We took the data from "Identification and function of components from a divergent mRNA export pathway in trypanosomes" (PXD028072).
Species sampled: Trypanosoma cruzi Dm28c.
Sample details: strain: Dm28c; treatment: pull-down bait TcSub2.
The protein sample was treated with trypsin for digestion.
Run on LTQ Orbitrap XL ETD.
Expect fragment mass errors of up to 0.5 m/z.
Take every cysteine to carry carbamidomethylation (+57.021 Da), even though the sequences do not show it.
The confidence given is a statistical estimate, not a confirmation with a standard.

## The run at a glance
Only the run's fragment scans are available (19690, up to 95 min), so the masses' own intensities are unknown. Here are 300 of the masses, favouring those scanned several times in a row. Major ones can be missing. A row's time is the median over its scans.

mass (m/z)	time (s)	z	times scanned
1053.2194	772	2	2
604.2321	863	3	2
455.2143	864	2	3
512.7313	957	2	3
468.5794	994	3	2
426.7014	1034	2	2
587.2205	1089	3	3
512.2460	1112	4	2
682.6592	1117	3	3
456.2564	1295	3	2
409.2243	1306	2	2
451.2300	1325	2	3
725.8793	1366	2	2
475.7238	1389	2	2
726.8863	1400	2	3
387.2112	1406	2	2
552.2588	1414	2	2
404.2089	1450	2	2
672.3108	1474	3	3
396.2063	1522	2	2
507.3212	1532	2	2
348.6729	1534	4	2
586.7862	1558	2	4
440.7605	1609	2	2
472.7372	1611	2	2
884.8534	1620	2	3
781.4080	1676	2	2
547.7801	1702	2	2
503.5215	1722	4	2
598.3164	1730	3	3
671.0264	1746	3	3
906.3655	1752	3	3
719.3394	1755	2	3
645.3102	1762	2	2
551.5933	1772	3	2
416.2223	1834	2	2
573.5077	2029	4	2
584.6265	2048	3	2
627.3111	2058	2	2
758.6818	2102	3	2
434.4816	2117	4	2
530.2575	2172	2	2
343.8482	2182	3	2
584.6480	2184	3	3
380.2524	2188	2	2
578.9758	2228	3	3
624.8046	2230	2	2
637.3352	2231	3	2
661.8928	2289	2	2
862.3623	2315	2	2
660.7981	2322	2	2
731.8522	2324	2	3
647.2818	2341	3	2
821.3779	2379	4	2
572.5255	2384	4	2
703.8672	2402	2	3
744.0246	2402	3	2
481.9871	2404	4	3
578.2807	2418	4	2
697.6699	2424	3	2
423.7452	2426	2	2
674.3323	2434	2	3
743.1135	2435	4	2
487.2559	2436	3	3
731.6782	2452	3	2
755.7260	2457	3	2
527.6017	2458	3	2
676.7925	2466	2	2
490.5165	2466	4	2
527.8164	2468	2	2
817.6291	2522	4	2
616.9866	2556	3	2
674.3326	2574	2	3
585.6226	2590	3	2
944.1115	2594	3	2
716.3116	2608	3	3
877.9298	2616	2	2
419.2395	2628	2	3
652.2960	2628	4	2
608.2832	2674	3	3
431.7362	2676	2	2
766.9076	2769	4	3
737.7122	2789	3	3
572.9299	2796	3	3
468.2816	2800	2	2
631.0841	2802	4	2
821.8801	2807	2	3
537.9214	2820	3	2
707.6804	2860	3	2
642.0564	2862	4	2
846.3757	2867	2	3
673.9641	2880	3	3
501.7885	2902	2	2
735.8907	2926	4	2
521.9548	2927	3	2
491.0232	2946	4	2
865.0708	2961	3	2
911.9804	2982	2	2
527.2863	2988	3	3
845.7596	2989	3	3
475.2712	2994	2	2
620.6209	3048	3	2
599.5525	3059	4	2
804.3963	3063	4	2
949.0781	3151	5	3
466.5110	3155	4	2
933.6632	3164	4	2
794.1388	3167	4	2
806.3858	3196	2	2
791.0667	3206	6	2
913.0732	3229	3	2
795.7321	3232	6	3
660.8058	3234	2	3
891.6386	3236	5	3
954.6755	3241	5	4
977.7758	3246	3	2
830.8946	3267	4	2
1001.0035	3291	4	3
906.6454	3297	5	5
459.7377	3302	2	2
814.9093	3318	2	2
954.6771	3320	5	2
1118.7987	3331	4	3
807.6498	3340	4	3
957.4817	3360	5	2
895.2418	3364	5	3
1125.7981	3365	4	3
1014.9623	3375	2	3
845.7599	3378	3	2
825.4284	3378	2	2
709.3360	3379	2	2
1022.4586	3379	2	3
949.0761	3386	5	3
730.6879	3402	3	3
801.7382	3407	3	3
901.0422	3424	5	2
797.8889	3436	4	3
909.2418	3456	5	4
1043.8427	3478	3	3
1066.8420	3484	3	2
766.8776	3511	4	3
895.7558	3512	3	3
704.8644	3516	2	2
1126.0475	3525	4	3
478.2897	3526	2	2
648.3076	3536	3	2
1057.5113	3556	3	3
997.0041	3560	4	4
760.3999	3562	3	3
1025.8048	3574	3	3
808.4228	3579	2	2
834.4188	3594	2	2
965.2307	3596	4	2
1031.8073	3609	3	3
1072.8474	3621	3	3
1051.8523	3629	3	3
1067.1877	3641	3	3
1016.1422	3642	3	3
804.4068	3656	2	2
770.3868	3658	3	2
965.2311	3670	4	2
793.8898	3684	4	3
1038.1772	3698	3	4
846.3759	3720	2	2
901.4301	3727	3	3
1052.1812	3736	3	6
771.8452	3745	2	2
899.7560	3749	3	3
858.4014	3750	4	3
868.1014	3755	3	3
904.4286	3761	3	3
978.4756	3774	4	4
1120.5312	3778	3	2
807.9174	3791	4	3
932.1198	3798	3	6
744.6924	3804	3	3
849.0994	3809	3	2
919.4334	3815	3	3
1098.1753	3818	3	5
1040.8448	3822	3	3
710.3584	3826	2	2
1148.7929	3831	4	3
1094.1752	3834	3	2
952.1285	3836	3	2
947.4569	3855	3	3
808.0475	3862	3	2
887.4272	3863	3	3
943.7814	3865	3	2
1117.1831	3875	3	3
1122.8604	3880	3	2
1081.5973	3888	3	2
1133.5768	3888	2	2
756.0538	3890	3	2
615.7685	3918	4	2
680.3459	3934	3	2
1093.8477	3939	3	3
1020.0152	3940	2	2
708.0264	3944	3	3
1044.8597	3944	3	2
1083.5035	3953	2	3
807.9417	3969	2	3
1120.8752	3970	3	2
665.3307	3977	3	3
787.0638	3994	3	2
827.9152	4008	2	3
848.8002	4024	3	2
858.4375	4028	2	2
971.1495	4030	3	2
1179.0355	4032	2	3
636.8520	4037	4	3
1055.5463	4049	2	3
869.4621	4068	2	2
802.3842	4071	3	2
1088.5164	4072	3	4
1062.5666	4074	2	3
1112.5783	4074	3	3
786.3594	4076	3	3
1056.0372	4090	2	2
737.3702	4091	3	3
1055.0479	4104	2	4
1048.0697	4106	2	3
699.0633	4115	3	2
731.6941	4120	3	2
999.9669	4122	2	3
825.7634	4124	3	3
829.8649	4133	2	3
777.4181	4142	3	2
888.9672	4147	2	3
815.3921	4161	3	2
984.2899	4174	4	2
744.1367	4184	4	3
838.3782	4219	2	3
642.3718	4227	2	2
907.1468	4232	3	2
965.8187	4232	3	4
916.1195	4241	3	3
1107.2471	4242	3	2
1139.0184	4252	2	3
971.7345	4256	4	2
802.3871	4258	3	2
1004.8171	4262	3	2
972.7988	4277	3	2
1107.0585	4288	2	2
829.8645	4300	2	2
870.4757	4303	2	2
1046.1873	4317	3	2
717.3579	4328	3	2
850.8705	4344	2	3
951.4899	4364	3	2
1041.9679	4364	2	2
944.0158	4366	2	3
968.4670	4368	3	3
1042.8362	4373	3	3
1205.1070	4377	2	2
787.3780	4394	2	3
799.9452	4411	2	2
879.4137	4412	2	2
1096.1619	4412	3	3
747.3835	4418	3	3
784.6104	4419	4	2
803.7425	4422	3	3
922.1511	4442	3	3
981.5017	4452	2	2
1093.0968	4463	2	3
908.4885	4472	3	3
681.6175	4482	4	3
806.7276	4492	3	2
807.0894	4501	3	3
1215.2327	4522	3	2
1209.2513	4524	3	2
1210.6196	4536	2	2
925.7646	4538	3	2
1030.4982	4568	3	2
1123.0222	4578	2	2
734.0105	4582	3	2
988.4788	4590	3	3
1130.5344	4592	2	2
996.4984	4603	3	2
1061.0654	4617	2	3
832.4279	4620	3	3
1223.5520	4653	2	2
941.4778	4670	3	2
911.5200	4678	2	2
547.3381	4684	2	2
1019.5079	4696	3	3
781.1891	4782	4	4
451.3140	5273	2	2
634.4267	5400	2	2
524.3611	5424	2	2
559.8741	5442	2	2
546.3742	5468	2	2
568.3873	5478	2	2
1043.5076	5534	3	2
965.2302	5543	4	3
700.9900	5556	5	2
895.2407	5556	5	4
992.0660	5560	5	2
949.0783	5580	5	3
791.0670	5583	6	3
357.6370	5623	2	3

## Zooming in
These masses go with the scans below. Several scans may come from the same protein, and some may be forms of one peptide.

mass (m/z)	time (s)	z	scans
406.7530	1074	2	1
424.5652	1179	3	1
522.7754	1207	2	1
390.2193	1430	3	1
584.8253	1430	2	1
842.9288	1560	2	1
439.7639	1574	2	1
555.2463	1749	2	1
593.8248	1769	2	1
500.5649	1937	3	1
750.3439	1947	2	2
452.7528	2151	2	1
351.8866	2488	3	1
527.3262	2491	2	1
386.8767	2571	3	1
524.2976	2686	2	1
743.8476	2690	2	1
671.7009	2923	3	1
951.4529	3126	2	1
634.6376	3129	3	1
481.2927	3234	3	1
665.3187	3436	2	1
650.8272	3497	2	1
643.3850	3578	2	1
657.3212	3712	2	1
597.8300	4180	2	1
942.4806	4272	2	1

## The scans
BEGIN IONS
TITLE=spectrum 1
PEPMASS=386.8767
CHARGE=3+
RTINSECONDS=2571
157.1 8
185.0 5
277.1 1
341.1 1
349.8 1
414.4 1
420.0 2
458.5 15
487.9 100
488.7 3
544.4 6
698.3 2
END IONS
Candidate: ALFELEATHK, probability 0.90
Ions assigned: a2 (157.1) | b2 (185.0) | y8 2+ (487.9) | y9 2+ (544.4) | y6 (698.3)

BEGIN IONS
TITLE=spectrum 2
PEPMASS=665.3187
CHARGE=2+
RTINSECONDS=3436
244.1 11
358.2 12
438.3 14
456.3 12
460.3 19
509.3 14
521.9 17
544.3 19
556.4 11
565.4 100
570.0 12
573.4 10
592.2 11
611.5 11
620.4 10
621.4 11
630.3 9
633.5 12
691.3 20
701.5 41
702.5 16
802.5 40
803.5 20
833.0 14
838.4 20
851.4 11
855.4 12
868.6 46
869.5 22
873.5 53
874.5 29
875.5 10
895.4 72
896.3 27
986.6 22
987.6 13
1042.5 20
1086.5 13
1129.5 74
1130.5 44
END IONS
Candidate: TVSFGFM[+15.9949]WNPK, probability 0.99
Ions assigned: y2 (244.1) | y3 (358.2) | y8 2+ (521.9) | y4 (544.3) | y9-H2O 2+ (556.4) | y9 2+ (565.4) | y5 (691.3) | y6 (838.4) | y7 (895.4) | y7 13C (896.3) | y8 (1042.5) | b9 (1086.5) | y9 (1129.5) | y9 13C (1130.5)

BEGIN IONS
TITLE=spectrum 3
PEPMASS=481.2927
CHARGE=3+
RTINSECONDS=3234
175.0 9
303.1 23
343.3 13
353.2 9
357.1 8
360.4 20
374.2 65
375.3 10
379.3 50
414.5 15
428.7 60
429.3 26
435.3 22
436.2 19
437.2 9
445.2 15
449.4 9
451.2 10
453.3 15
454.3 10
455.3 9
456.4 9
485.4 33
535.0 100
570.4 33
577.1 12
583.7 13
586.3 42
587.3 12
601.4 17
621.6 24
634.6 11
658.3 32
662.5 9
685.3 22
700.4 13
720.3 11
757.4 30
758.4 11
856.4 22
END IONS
Candidate: RFPGSIVVLVAQR, probability 0.99
Ions assigned: y1 (175.0) | y2 (303.1) | y6 2+ (343.3) | y3-NH3 (357.1) | y3 (374.2) | y3 13C (375.3) | b7 2+ (379.3) | b8 2+ (428.7) | y8 2+ (449.4) | b9 2+ (485.4) | b10 2+ (535.0) | b11 2+ (570.4) | y5 (586.3) | y5 13C (587.3) | b12 2+ or y12-H2O 2+ (634.6) | b6 (658.3) | y6 (685.3) | b7 (757.4) | b7 13C (758.4) | b8 (856.4)

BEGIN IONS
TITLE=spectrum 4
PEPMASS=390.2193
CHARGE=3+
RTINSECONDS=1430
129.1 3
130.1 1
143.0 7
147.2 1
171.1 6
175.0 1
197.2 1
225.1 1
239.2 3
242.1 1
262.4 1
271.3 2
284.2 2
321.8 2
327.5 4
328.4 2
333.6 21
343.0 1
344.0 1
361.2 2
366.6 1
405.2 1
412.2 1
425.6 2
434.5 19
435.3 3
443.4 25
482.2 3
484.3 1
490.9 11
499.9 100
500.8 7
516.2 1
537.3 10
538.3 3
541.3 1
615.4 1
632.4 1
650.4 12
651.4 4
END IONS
Candidate: GLLQTDHTKR, probability 0.98
Ions assigned: b2 (171.1) | y4 2+ (271.3) | b3 (284.2) | y8 3+ (333.6) | y7 2+ (443.4) | y8-H2O 2+ (490.9) | y8 2+ (499.9)

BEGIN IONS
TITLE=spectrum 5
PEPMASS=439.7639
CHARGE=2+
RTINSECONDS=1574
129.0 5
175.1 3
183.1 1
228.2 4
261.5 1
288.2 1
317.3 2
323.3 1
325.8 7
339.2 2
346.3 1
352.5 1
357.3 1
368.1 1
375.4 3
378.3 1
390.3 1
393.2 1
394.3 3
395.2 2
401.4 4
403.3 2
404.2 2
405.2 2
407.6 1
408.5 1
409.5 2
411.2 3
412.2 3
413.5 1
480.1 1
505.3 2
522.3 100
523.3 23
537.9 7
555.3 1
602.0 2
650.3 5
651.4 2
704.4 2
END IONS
Candidate: [+42.0106]-SVKPHLR, probability 0.98
Ions assigned: y1 (175.1) | y5 2+ (325.8) | y6 2+ (375.4) | y4 (522.3) | y4 13C (523.3) | y5 (650.3) | y5 13C (651.4)

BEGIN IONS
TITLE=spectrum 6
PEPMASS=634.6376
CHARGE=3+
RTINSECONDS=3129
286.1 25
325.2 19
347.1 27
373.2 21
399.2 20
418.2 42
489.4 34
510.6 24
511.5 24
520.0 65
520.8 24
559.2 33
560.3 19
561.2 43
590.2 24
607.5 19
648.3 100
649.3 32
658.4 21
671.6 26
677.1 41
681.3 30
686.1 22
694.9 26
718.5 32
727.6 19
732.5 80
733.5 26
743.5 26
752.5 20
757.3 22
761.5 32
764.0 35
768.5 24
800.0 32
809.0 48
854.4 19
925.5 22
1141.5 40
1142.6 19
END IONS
Candidate: VWLDPNEASEISNANSR, probability 0.99
Ions assigned: b2 (286.1) | b3 (399.2) | y9 2+ (489.4) | y5 (561.2) | y6 (648.3) | y6 13C (649.3) | b12 2+ (671.6) | y13 2+ (694.9) | y14-H2O 2+ or y7-H2O (743.5) | y14 2+ (752.5) | y7 (761.5) | b14 2+ (764.0) | y15 2+ (809.0) | b7 (854.4) | b8 (925.5) | b10 (1141.5) | b10 13C (1142.6)

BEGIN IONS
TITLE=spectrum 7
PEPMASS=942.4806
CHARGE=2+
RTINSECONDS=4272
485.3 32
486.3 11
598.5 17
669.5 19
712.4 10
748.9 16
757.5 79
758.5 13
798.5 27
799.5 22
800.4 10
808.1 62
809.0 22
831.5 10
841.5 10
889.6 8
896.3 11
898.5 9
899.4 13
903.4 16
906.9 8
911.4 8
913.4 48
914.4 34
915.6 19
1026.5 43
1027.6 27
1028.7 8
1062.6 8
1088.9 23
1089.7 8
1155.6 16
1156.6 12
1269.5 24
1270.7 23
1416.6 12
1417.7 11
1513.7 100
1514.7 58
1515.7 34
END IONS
Candidate: LGVTPFNEIDEAIFYR, probability 0.99
Ions assigned: y3 (485.3) | y3 13C (486.3) | y4 (598.5) | y5 (669.5) | b7-NH3 (712.4) | y12 2+ (757.5) | y6 (798.5) | y13 2+ (808.1) | b8-NH3 (841.5) | y7 (913.4) | y7 13C (914.4) | y8 (1026.5) | y8 13C (1027.6) | y9 (1155.6) | y9 13C (1156.6) | y10 or b12-NH3 (1269.5) | y11 (1416.6) | y11 13C (1417.7) | y12 (1513.7) | y12 13C (1514.7)

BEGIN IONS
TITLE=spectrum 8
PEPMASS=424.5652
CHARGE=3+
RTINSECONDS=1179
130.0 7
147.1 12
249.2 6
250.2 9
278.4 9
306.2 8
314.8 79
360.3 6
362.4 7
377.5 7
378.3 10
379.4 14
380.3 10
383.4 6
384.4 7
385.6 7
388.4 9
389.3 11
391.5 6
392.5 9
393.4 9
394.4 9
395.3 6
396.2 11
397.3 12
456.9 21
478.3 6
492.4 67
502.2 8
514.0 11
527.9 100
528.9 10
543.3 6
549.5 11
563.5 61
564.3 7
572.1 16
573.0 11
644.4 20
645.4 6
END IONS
Candidate: ARREDAAAAAAAK, probability 0.99
Ions assigned: y1-NH3 (130.0) | y1 (147.1) | b5 2+ (314.8) | y4 (360.3) | b3 (384.4) | b7 2+ (385.6) | b9 2+ (456.9) | b10 2+ (492.4) | y6 (502.2) | b11 2+ (527.9) | b12 2+ (563.5) | y8 (644.4) | y8 13C (645.4)

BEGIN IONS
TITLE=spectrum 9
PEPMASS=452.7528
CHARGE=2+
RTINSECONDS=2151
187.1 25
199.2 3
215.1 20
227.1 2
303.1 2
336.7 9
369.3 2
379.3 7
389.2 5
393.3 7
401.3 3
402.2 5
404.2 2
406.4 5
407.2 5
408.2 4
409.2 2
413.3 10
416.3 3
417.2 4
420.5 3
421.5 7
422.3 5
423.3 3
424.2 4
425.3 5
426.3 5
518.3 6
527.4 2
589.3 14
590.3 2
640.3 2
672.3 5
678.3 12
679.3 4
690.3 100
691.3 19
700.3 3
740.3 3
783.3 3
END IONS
Candidate: TLTAELEK, probability 0.99
Ions assigned: a2 (187.1) | b2 (215.1) | y6-H2O 2+ (336.7) | b4-H2O (369.3) | y3 (389.2) | y7 2+ (402.2) | y4 (518.3) | y5 (589.3) | y5 13C (590.3) | y6-H2O (672.3) | y6 (690.3) | y6 13C (691.3) | b7-H2O (740.3)

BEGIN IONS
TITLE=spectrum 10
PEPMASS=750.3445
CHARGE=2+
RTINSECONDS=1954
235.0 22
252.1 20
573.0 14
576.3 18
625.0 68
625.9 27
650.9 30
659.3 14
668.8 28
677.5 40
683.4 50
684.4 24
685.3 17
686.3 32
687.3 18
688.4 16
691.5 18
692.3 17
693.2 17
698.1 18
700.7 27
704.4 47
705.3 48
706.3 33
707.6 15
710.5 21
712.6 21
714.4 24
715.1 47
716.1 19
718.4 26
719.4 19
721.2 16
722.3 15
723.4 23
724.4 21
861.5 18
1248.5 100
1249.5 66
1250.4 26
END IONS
Candidate: NHPYFHGANWEK, probability 0.99
Ions assigned: b2-NH3 (235.0) | b2 (252.1) | y4 (576.3) | y10 2+ (625.0) | b5 (659.3) | b11 2+ (677.5) | y11 2+ (693.2) | y6 (704.4) | y10 (1248.5) | y10 13C (1249.5)

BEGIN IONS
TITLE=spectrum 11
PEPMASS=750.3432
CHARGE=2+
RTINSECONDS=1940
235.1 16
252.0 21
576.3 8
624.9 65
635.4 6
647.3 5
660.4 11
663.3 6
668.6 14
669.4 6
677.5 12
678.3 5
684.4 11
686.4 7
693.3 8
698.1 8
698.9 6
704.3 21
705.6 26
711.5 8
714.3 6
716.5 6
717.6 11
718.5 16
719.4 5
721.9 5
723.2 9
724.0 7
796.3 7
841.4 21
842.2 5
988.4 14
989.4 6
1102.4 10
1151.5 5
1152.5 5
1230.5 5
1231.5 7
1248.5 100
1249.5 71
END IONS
The same precursor as scan 10 and at about the same time. Recurring here: that scan's b2, y6, y10, y10 2+ and y11 2+.
Candidate: NHPYFHGANWEK, probability 0.99
Ions assigned: b2-NH3 (235.1) | b2 (252.0) | y4 or y9 2+ (576.3) | y10 2+ (624.9) | y5 (647.3) | y11-H2O 2+ (684.4) | y11 2+ (693.3) | y6 (704.3) | b6 (796.3) | y7 (841.4) | y7 13C (842.2) | y8 (988.4) | y8 13C (989.4) | y9 (1151.5) | y10-H2O (1230.5) | y10-NH3 (1231.5) | y10 (1248.5) | y10 13C (1249.5)

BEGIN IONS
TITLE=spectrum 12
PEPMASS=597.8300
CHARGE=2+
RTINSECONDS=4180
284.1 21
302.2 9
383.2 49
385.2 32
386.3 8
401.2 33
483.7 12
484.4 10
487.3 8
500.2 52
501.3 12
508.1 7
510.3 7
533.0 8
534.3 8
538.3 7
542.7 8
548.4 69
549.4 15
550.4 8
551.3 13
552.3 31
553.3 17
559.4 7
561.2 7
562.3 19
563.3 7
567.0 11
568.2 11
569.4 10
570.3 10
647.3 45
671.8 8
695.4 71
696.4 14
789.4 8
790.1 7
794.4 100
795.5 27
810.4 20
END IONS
Candidate: [+27.9949]-TATVVFYPLR, probability 0.80; alternatively T[+27.9949]ATVVFYPLR, probability 0.05
Ions assigned (top candidate): b3-H2O (284.1) | b3 (302.2) | b4-H2O (383.2) | y3 (385.2) | y3 13C (386.3) | b4 (401.2) | b5 (500.2) | b5 13C (501.3) | y4 (548.4) | y4 13C (549.4) | b6 (647.3) | y5 (695.4) | y5 13C (696.4) | y6 (794.4) | y6 13C (795.5) | b7 (810.4)

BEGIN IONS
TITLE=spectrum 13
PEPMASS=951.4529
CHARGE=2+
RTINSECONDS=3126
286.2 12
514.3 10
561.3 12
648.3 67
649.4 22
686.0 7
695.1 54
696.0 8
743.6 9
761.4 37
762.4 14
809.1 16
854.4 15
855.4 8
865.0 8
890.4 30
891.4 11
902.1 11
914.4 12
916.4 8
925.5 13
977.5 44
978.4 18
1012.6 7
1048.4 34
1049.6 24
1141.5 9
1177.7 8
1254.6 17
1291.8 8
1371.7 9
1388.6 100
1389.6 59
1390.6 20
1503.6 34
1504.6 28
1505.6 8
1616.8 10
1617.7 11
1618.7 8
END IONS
The same neutral mass as scan 6, at another charge and at about the same time. Recurring here: that scan's b7, b8, b10, y5, y6, y7, y13 2+ and y15 2+.
Candidate: VWLDPNEASEISNANSR, probability 0.99
Ions assigned: b2 (286.2) | b4 (514.3) | y5 (561.3) | y6 (648.3) | y6 13C (649.4) | y13-H2O 2+ (686.0) | y13 2+ (695.1) | y7 (761.4) | y7 13C (762.4) | y15 2+ (809.1) | b7 (854.4) | b7 13C (855.4) | y8 (890.4) | y8 13C (891.4) | y16 2+ (902.1) | b8 (925.5) | y9 (977.5) | y9 13C (978.4) | b9 (1012.6) | y10 (1048.4) | y10 13C (1049.6) | b10 (1141.5) | y11 (1177.7) | b11 (1254.6) | y12 (1291.8) | y13-NH3 (1371.7) | y13 (1388.6) | y13 13C (1389.6) | y14 (1503.6) | y14 13C (1504.6) | y15 (1616.8) | y15 13C (1617.7)

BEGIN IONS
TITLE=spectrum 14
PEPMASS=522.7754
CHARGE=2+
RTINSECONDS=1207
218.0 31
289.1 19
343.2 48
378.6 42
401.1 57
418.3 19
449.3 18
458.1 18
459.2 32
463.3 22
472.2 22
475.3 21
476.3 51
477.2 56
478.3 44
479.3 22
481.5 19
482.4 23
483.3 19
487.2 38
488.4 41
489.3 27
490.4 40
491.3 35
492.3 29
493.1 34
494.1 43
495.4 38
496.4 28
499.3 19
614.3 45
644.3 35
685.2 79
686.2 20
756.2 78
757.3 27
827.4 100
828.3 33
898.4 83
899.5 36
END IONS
Candidate: REDAAAAAAAK, probability 0.99
Ions assigned: y2 (218.0) | y3 (289.1) | b3 (401.1) | b4 (472.2) | b6 (614.3) | y8 (644.3) | b7 (685.2) | b7 13C (686.2) | b8 (756.2) | b8 13C (757.3) | b9 (827.4) | b9 13C (828.3) | b10 (898.4) | b10 13C (899.5)

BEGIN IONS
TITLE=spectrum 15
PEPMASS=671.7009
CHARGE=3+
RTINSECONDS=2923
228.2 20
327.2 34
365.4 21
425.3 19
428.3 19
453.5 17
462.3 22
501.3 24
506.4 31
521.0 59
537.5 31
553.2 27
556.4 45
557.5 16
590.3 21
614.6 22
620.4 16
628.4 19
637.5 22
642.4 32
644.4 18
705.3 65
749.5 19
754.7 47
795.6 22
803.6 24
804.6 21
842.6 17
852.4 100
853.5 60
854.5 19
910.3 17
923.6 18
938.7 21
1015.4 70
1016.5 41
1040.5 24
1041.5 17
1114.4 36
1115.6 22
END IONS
Candidate: HGLVVPSIATDQELQHLR, probability 0.99
Ions assigned: y3 (425.3) | y7 2+ (462.3) | b5 (506.4) | y4 (553.2) | y13 2+ (754.7) | y6 (795.6) | b8 (803.6) | y16 2+ (910.3) | y7 (923.6) | y17 2+ (938.7)

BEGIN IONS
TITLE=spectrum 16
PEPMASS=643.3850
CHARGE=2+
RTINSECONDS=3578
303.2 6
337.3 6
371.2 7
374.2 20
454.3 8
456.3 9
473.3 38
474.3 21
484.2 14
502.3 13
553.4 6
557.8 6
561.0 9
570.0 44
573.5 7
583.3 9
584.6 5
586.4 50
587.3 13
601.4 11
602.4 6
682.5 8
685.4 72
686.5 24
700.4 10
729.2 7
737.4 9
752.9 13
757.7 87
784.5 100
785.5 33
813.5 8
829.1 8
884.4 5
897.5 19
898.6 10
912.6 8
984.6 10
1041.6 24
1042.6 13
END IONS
Relative to scan 3, the neutral mass is about 156.10 Da lighter. Shared peaks include scan 3's y2, y3, y5 and y6. Shifted by that mass: scan 3's b6 to 502.3 (b5 here), b7 to 601.4 (b6 here), b8 to 700.4 (b7 here).
Candidate: FPGSIVVLVAQR, probability 0.99
Ions assigned: y2 (303.2) | b4-H2O (371.2) | y3 (374.2) | y4-NH3 (456.3) | y4 (473.3) | b5-H2O (484.2) | b5 (502.3) | y11-H2O 2+ (561.0) | y11 2+ (570.0) | a6 (573.5) | b6-H2O (583.3) | y5 (586.4) | y5 13C (587.3) | b6 (601.4) | b6 13C (602.4) | y6 (685.4) | y6 13C (686.5) | b7 (700.4) | y7 (784.5) | y7 13C (785.5) | b8 (813.5) | y8 (897.5) | y8 13C (898.6) | b9 (912.6) | y9 (984.6) | y10 (1041.6) | y10 13C (1042.6)

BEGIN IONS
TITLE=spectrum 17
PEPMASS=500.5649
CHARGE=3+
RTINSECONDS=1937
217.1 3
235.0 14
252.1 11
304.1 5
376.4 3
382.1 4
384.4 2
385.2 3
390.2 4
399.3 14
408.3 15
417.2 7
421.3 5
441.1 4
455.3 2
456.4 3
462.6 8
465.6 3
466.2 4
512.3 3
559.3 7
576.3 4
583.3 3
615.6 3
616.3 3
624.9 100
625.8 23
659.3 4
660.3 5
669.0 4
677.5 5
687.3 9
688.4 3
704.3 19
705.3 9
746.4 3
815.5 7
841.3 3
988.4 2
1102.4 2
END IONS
Same neutral mass as scan 11, in a different charge state and at about the same time. The peaks in common include scan 11's b2, y6, y7, y8 and y10 2+.
Candidate: NHPYFHGANWEK, probability 0.99
Ions assigned: b2-NH3 (235.0) | b2 (252.1) | y7 2+ (421.3) | b8 2+ or y11 3+ (462.6) | b4 (512.3) | y4-NH3 (559.3) | y10 2+ (624.9) | b5 (659.3) | b11 2+ (677.5) | y6-NH3 (687.3) | y6-NH3 13C (688.4) | y6 (704.3) | y6 13C (705.3) | y7 (841.3) | y8 (988.4)

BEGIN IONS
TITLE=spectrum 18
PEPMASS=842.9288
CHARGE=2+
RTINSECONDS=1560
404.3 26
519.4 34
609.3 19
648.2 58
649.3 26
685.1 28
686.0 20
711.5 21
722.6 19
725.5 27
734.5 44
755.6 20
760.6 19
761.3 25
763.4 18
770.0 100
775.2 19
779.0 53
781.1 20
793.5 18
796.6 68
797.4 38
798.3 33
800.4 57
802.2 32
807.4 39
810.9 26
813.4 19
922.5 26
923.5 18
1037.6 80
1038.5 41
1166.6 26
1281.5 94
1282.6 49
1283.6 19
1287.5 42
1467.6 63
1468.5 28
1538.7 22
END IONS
Candidate: LKRPNPSEDEDSVAK, probability 0.99
Ions assigned: y4 (404.3) | y5 or b9 2+ (519.4) | b5 (609.3) | y6 (648.2) | y6 13C (649.3) | b12 2+ (685.1) | y13 2+ (722.6) | b13 2+ (734.5) | y7 (763.4) | b14 2+ (770.0) | b7 (793.5) | b8 (922.5) | b8 13C (923.5) | b9 (1037.6) | b9 13C (1038.5) | b10 (1166.6) | b11 (1281.5) | b11 13C (1282.6) | y12 (1287.5) | b13 (1467.6) | b13 13C (1468.5) | b14 (1538.7)

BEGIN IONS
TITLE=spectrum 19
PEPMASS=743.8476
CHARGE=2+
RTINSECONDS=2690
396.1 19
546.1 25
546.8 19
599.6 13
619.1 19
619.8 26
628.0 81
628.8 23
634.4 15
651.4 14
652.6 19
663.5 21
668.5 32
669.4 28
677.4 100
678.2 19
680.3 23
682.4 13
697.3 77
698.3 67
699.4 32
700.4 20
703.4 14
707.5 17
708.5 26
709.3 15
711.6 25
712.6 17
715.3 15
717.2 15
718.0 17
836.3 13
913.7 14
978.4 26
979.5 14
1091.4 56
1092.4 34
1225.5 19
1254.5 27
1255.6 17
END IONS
Candidate: not identified

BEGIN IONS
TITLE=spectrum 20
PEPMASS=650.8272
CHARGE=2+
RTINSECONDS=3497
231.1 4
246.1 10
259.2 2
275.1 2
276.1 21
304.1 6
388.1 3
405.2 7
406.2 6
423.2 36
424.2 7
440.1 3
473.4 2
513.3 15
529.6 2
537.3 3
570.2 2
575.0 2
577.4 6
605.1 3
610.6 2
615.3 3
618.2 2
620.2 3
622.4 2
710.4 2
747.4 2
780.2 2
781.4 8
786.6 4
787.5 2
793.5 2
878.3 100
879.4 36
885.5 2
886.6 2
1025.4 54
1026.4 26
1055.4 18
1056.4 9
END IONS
Candidate: FKFPSWFDAR, probability 0.99
Ions assigned: y2 (246.1) | b2-NH3 (259.2) | b2 (276.1) | b3-H2O (405.2) | b3 (423.2) | b3 13C (424.2) | y8 2+ (513.3) | y9 2+ (577.4) | y6 (781.4) | y7 (878.3) | y7 13C (879.4) | y8 (1025.4) | y8 13C (1026.4) | b8 (1055.4) | b8 13C (1056.4)

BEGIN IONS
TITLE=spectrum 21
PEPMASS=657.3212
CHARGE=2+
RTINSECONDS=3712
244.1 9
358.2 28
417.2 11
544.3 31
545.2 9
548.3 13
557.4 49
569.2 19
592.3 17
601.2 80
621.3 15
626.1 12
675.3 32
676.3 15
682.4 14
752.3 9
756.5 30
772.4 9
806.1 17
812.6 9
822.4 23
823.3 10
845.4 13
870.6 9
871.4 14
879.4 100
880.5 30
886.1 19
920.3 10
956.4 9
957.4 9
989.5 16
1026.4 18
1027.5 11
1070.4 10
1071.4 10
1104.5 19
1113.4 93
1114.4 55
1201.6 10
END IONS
Relative to scan 2, the neutral mass is about 16.00 Da lighter. Shared peaks include scan 2's y2, y3 and y4. Shifted by that mass: that scan's b9 to 1070.4, y5 to 675.3, y6 to 822.4, y7 to 879.4, y8 to 1026.4.
Candidate: TVSFGFMWNPK, probability 0.99
Ions assigned: y2 (244.1) | y3 (358.2) | b4-H2O (417.2) | y4 (544.3) | y4 13C (545.2) | y9 2+ (557.4) | b6-H2O (621.3) | y5 (675.3) | y5 13C (676.3) | b7-H2O (752.3) | y6 (822.4) | y6 13C (823.3) | y7 (879.4) | y7 13C (880.5) | b8 (956.4) | y8 (1026.4) | y8 13C (1027.5) | b9 (1070.4) | y9 (1113.4) | y9 13C (1114.4)

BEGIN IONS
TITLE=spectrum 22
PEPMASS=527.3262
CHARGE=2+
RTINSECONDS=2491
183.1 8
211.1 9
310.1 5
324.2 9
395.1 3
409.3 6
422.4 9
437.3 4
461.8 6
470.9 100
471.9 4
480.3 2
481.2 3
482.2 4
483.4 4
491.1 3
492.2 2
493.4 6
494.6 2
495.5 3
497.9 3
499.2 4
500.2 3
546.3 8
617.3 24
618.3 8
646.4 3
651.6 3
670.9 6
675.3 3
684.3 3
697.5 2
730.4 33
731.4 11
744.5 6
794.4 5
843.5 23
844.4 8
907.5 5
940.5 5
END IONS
Candidate: LPIIAHVYK, probability 0.99
Ions assigned: a2 (183.1) | b2 (211.1) | y2 (310.1) | b3 (324.2) | y7 2+ (422.4) | b4 (437.3) | y8 2+ (470.9) | a5 (480.3) | y4 (546.3) | y5 (617.3) | y5 13C (618.3) | y6 (730.4) | y6 13C (731.4) | b7 (744.5) | y7 (843.5) | y7 13C (844.4) | b8 (907.5) | y8 (940.5)

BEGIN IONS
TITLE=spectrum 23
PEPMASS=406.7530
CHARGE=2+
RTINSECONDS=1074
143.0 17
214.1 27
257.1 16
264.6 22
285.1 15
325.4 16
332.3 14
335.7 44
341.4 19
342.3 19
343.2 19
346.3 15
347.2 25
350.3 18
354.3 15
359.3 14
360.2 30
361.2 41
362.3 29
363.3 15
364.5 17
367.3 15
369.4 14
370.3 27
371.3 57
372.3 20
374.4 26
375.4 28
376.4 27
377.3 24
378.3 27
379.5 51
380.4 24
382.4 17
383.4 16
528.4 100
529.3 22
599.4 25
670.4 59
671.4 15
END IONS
Candidate: AAAAPVGKK, probability 0.99
Ions assigned: b2 (143.0) | b3 (214.1) | y2-H2O or a4 (257.1) | b4 (285.1) | y3 (332.3) | y7 2+ (335.7) | y8 2+ (371.3) | b5 (382.4) | y5 (528.4) | y5 13C (529.3) | y6 (599.4) | y7 (670.4) | y7 13C (671.4)

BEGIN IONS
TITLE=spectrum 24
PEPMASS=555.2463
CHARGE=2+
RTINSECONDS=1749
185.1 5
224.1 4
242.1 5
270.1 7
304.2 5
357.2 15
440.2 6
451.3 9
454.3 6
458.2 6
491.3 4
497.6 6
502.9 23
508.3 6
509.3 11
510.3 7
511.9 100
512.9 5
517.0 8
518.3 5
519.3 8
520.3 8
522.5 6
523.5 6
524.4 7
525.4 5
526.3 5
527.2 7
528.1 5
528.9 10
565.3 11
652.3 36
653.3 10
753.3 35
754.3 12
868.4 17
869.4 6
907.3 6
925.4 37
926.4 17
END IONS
Candidate: SPGDTSNFER, probability 0.99
Ions assigned: b2 (185.1) | b3-H2O (224.1) | b3 (242.1) | y2 (304.2) | b4 (357.2) | b5-H2O (440.2) | y3 (451.3) | b5 (458.2) | y9-H2O 2+ (502.9) | y9 2+ (511.9) | b6-H2O (527.2) | y4 (565.3) | y5 (652.3) | y5 13C (653.3) | y6 (753.3) | y6 13C (754.3) | y7 (868.4) | y7 13C (869.4) | y8 (925.4) | y8 13C (926.4)

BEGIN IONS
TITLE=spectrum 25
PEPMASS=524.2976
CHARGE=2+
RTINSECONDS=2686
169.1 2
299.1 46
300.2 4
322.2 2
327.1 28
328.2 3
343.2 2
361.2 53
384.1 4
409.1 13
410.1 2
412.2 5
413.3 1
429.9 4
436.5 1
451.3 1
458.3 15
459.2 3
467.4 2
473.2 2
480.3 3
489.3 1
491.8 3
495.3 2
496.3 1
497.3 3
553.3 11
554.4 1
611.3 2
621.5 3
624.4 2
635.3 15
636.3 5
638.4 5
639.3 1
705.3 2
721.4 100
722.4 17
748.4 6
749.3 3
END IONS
Candidate: YYPAPIPVK, probability 0.70
Ions assigned: a2 (299.1) | b2 (327.1) | y7 2+ (361.2) | y5 (553.3) | y5 13C (554.4) | y6 (624.4) | y7 (721.4) | y7 13C (722.4)

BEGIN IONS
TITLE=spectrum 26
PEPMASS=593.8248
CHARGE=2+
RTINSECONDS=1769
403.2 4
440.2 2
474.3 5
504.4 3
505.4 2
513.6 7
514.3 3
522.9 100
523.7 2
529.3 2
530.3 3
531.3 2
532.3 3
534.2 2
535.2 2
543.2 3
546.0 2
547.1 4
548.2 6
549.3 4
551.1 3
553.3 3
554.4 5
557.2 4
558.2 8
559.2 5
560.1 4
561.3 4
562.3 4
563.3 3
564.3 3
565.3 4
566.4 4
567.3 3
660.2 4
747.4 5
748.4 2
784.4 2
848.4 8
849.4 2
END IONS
Candidate: AAPVTSSVAANAK, probability 0.99
Ions assigned: y4 (403.2) | b5 (440.2) | y5 (474.3) | y11 2+ (522.9) | y8 (747.4) | y8 13C (748.4) | b9 (784.4) | y9 (848.4) | y9 13C (849.4)

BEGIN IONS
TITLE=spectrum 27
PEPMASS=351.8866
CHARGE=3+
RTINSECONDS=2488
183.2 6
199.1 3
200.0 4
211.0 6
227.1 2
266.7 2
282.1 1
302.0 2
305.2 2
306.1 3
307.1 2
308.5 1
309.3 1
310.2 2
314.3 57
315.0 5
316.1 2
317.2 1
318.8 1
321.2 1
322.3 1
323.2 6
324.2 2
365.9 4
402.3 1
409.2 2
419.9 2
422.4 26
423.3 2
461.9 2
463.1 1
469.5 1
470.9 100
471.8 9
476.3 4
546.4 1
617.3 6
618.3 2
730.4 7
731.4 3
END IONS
Same neutral mass as scan 22, at another charge and at about the same time. The peaks in common include scan 22's b2, y5, y6, y7 2+ and y8 2+.
Candidate: LPIIAHVYK, probability 0.99
Ions assigned: a2 (183.2) | b2 (211.0) | b3-H2O (306.1) | y8 3+ or b6-H2O 2+ (314.3) | b6 2+ (323.2) | y6 2+ (365.9) | y3 (409.2) | y7 2+ (422.4) | y8 2+ (470.9) | y5 (617.3) | y5 13C (618.3) | y6 (730.4) | y6 13C (731.4)

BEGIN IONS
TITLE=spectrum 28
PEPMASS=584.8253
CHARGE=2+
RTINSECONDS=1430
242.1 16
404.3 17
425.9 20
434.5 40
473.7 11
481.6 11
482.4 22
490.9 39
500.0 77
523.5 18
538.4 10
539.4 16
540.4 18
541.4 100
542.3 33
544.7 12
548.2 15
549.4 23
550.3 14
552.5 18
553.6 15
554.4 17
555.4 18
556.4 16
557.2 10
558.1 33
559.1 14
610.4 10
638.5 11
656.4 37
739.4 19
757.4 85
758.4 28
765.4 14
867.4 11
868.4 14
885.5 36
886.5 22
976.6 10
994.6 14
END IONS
Candidate: GLLQTDHTKR, probability 0.99
Ions assigned: y3 (404.3) | y8-H2O 2+ (490.9) | y8 2+ (500.0) | y4 (541.4) | y4 13C (542.3) | b6-H2O (610.4) | y5 (656.4) | y6 (757.4) | y6 13C (758.4) | b7 (765.4) | y7-H2O (867.4) | y7-NH3 (868.4) | y7 (885.5) | y7 13C (886.5) | b9-H2O (976.6) | b9 (994.6)

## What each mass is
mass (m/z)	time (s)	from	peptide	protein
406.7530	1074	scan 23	AAAAPVGKK	Putative 60S ribosomal protein L19 (A0A2V2VAX3)
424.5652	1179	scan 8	ARREDAAAAAAAK	Putative 60S ribosomal protein L19 (A0A2V2VAX3)
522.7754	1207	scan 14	REDAAAAAAAK	Putative 60S ribosomal protein L19 (A0A2V2VAX3)
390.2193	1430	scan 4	GLLQTDHTKR	cAMP-dependent protein kinase catalytic subunit 2 (A0A7J6YFK8)
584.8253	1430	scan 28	GLLQTDHTKR	cAMP-dependent protein kinase catalytic subunit 2 (A0A7J6YFK8)
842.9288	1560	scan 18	LKRPNPSEDEDSVAK	40S ribosomal protein S7 (A0A7J6Y0R0)
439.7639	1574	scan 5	[+42.0106]-SVKPHLR	40S ribosomal protein S7 (A0A7J6Y0R0)
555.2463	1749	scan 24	SPGDTSNFER	cAMP-dependent protein kinase catalytic subunit 2 (A0A7J6YFK8)
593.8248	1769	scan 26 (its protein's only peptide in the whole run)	AAPVTSSVAANAK	Monooxygenase (V5DIX1) (rests on one peptide)
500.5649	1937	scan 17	NHPYFHGANWEK	cAMP-dependent protein kinase catalytic subunit 2 (A0A7J6YFK8)
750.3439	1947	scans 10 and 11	NHPYFHGANWEK	cAMP-dependent protein kinase catalytic subunit 2 (A0A7J6YFK8)
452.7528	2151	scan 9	TLTAELEK	40S ribosomal protein S7 (A0A7J6Y0R0)
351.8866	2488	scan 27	LPIIAHVYK	40S ribosomal protein S7 (A0A7J6Y0R0)
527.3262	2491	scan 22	LPIIAHVYK	40S ribosomal protein S7 (A0A7J6Y0R0)
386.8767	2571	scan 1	ALFELEATHK	40S ribosomal protein S7 (A0A7J6Y0R0)
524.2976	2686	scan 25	YYPAPIPVK (uncertain)	cAMP-dependent protein kinase catalytic subunit 2 (A0A7J6YFK8), if the peptide is right
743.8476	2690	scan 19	unassigned	-
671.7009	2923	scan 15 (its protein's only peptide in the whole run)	HGLVVPSIATDQELQHLR	EIF6 (rests on one peptide)
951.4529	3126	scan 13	VWLDPNEASEISNANSR	Putative 60S ribosomal protein L19 (A0A2V2VAX3)
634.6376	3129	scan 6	VWLDPNEASEISNANSR	Putative 60S ribosomal protein L19 (A0A2V2VAX3)
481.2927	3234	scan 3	RFPGSIVVLVAQR	40S ribosomal protein S7 (A0A7J6Y0R0)
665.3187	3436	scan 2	TVSFGFM[+15.9949]WNPK	40S ribosomal protein S7 (A0A7J6Y0R0)
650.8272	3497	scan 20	FKFPSWFDAR	cAMP-dependent protein kinase catalytic subunit 2 (A0A7J6YFK8)
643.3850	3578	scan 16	FPGSIVVLVAQR	40S ribosomal protein S7 (A0A7J6Y0R0)
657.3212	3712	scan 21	TVSFGFMWNPK	40S ribosomal protein S7 (A0A7J6Y0R0)
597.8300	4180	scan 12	[+27.9949]-TATVVFYPLR (site uncertain)	40S ribosomal protein S7 (A0A7J6Y0R0)
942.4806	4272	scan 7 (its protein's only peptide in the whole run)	LGVTPFNEIDEAIFYR	Nascent polypeptide-associated complex subunit beta (V5BE97) (rests on one peptide)

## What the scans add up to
- Scans 1, 2, 3, 5, 9, 12, 16, 18, 21, 22 and 27: 9 peptides of 40S ribosomal protein S7 (ECC02_006638, A0A7J6Y0R0). These scans cover residues 88-94, 99-123, 148-157, 168-188, 257-265 and 271-281 of its 288 residues.
- Scans 4, 10, 11, 17, 20, 24 and 28: 4 peptides of cAMP-dependent protein kinase catalytic subunit 2 (ECC02_001295, A0A7J6YFK8). These scans cover residues 234-243, 250-259, 272-283 and 299-308 of its 331 residues. Scan 25 may belong here too.
- Scans 6, 8, 13, 14 and 23: 4 peptides of Putative 60S ribosomal protein L19 (C4B63_30g166, A0A2V2VAX3). These scans cover residues 22-38, 188-200 and 338-346 of its 351 residues.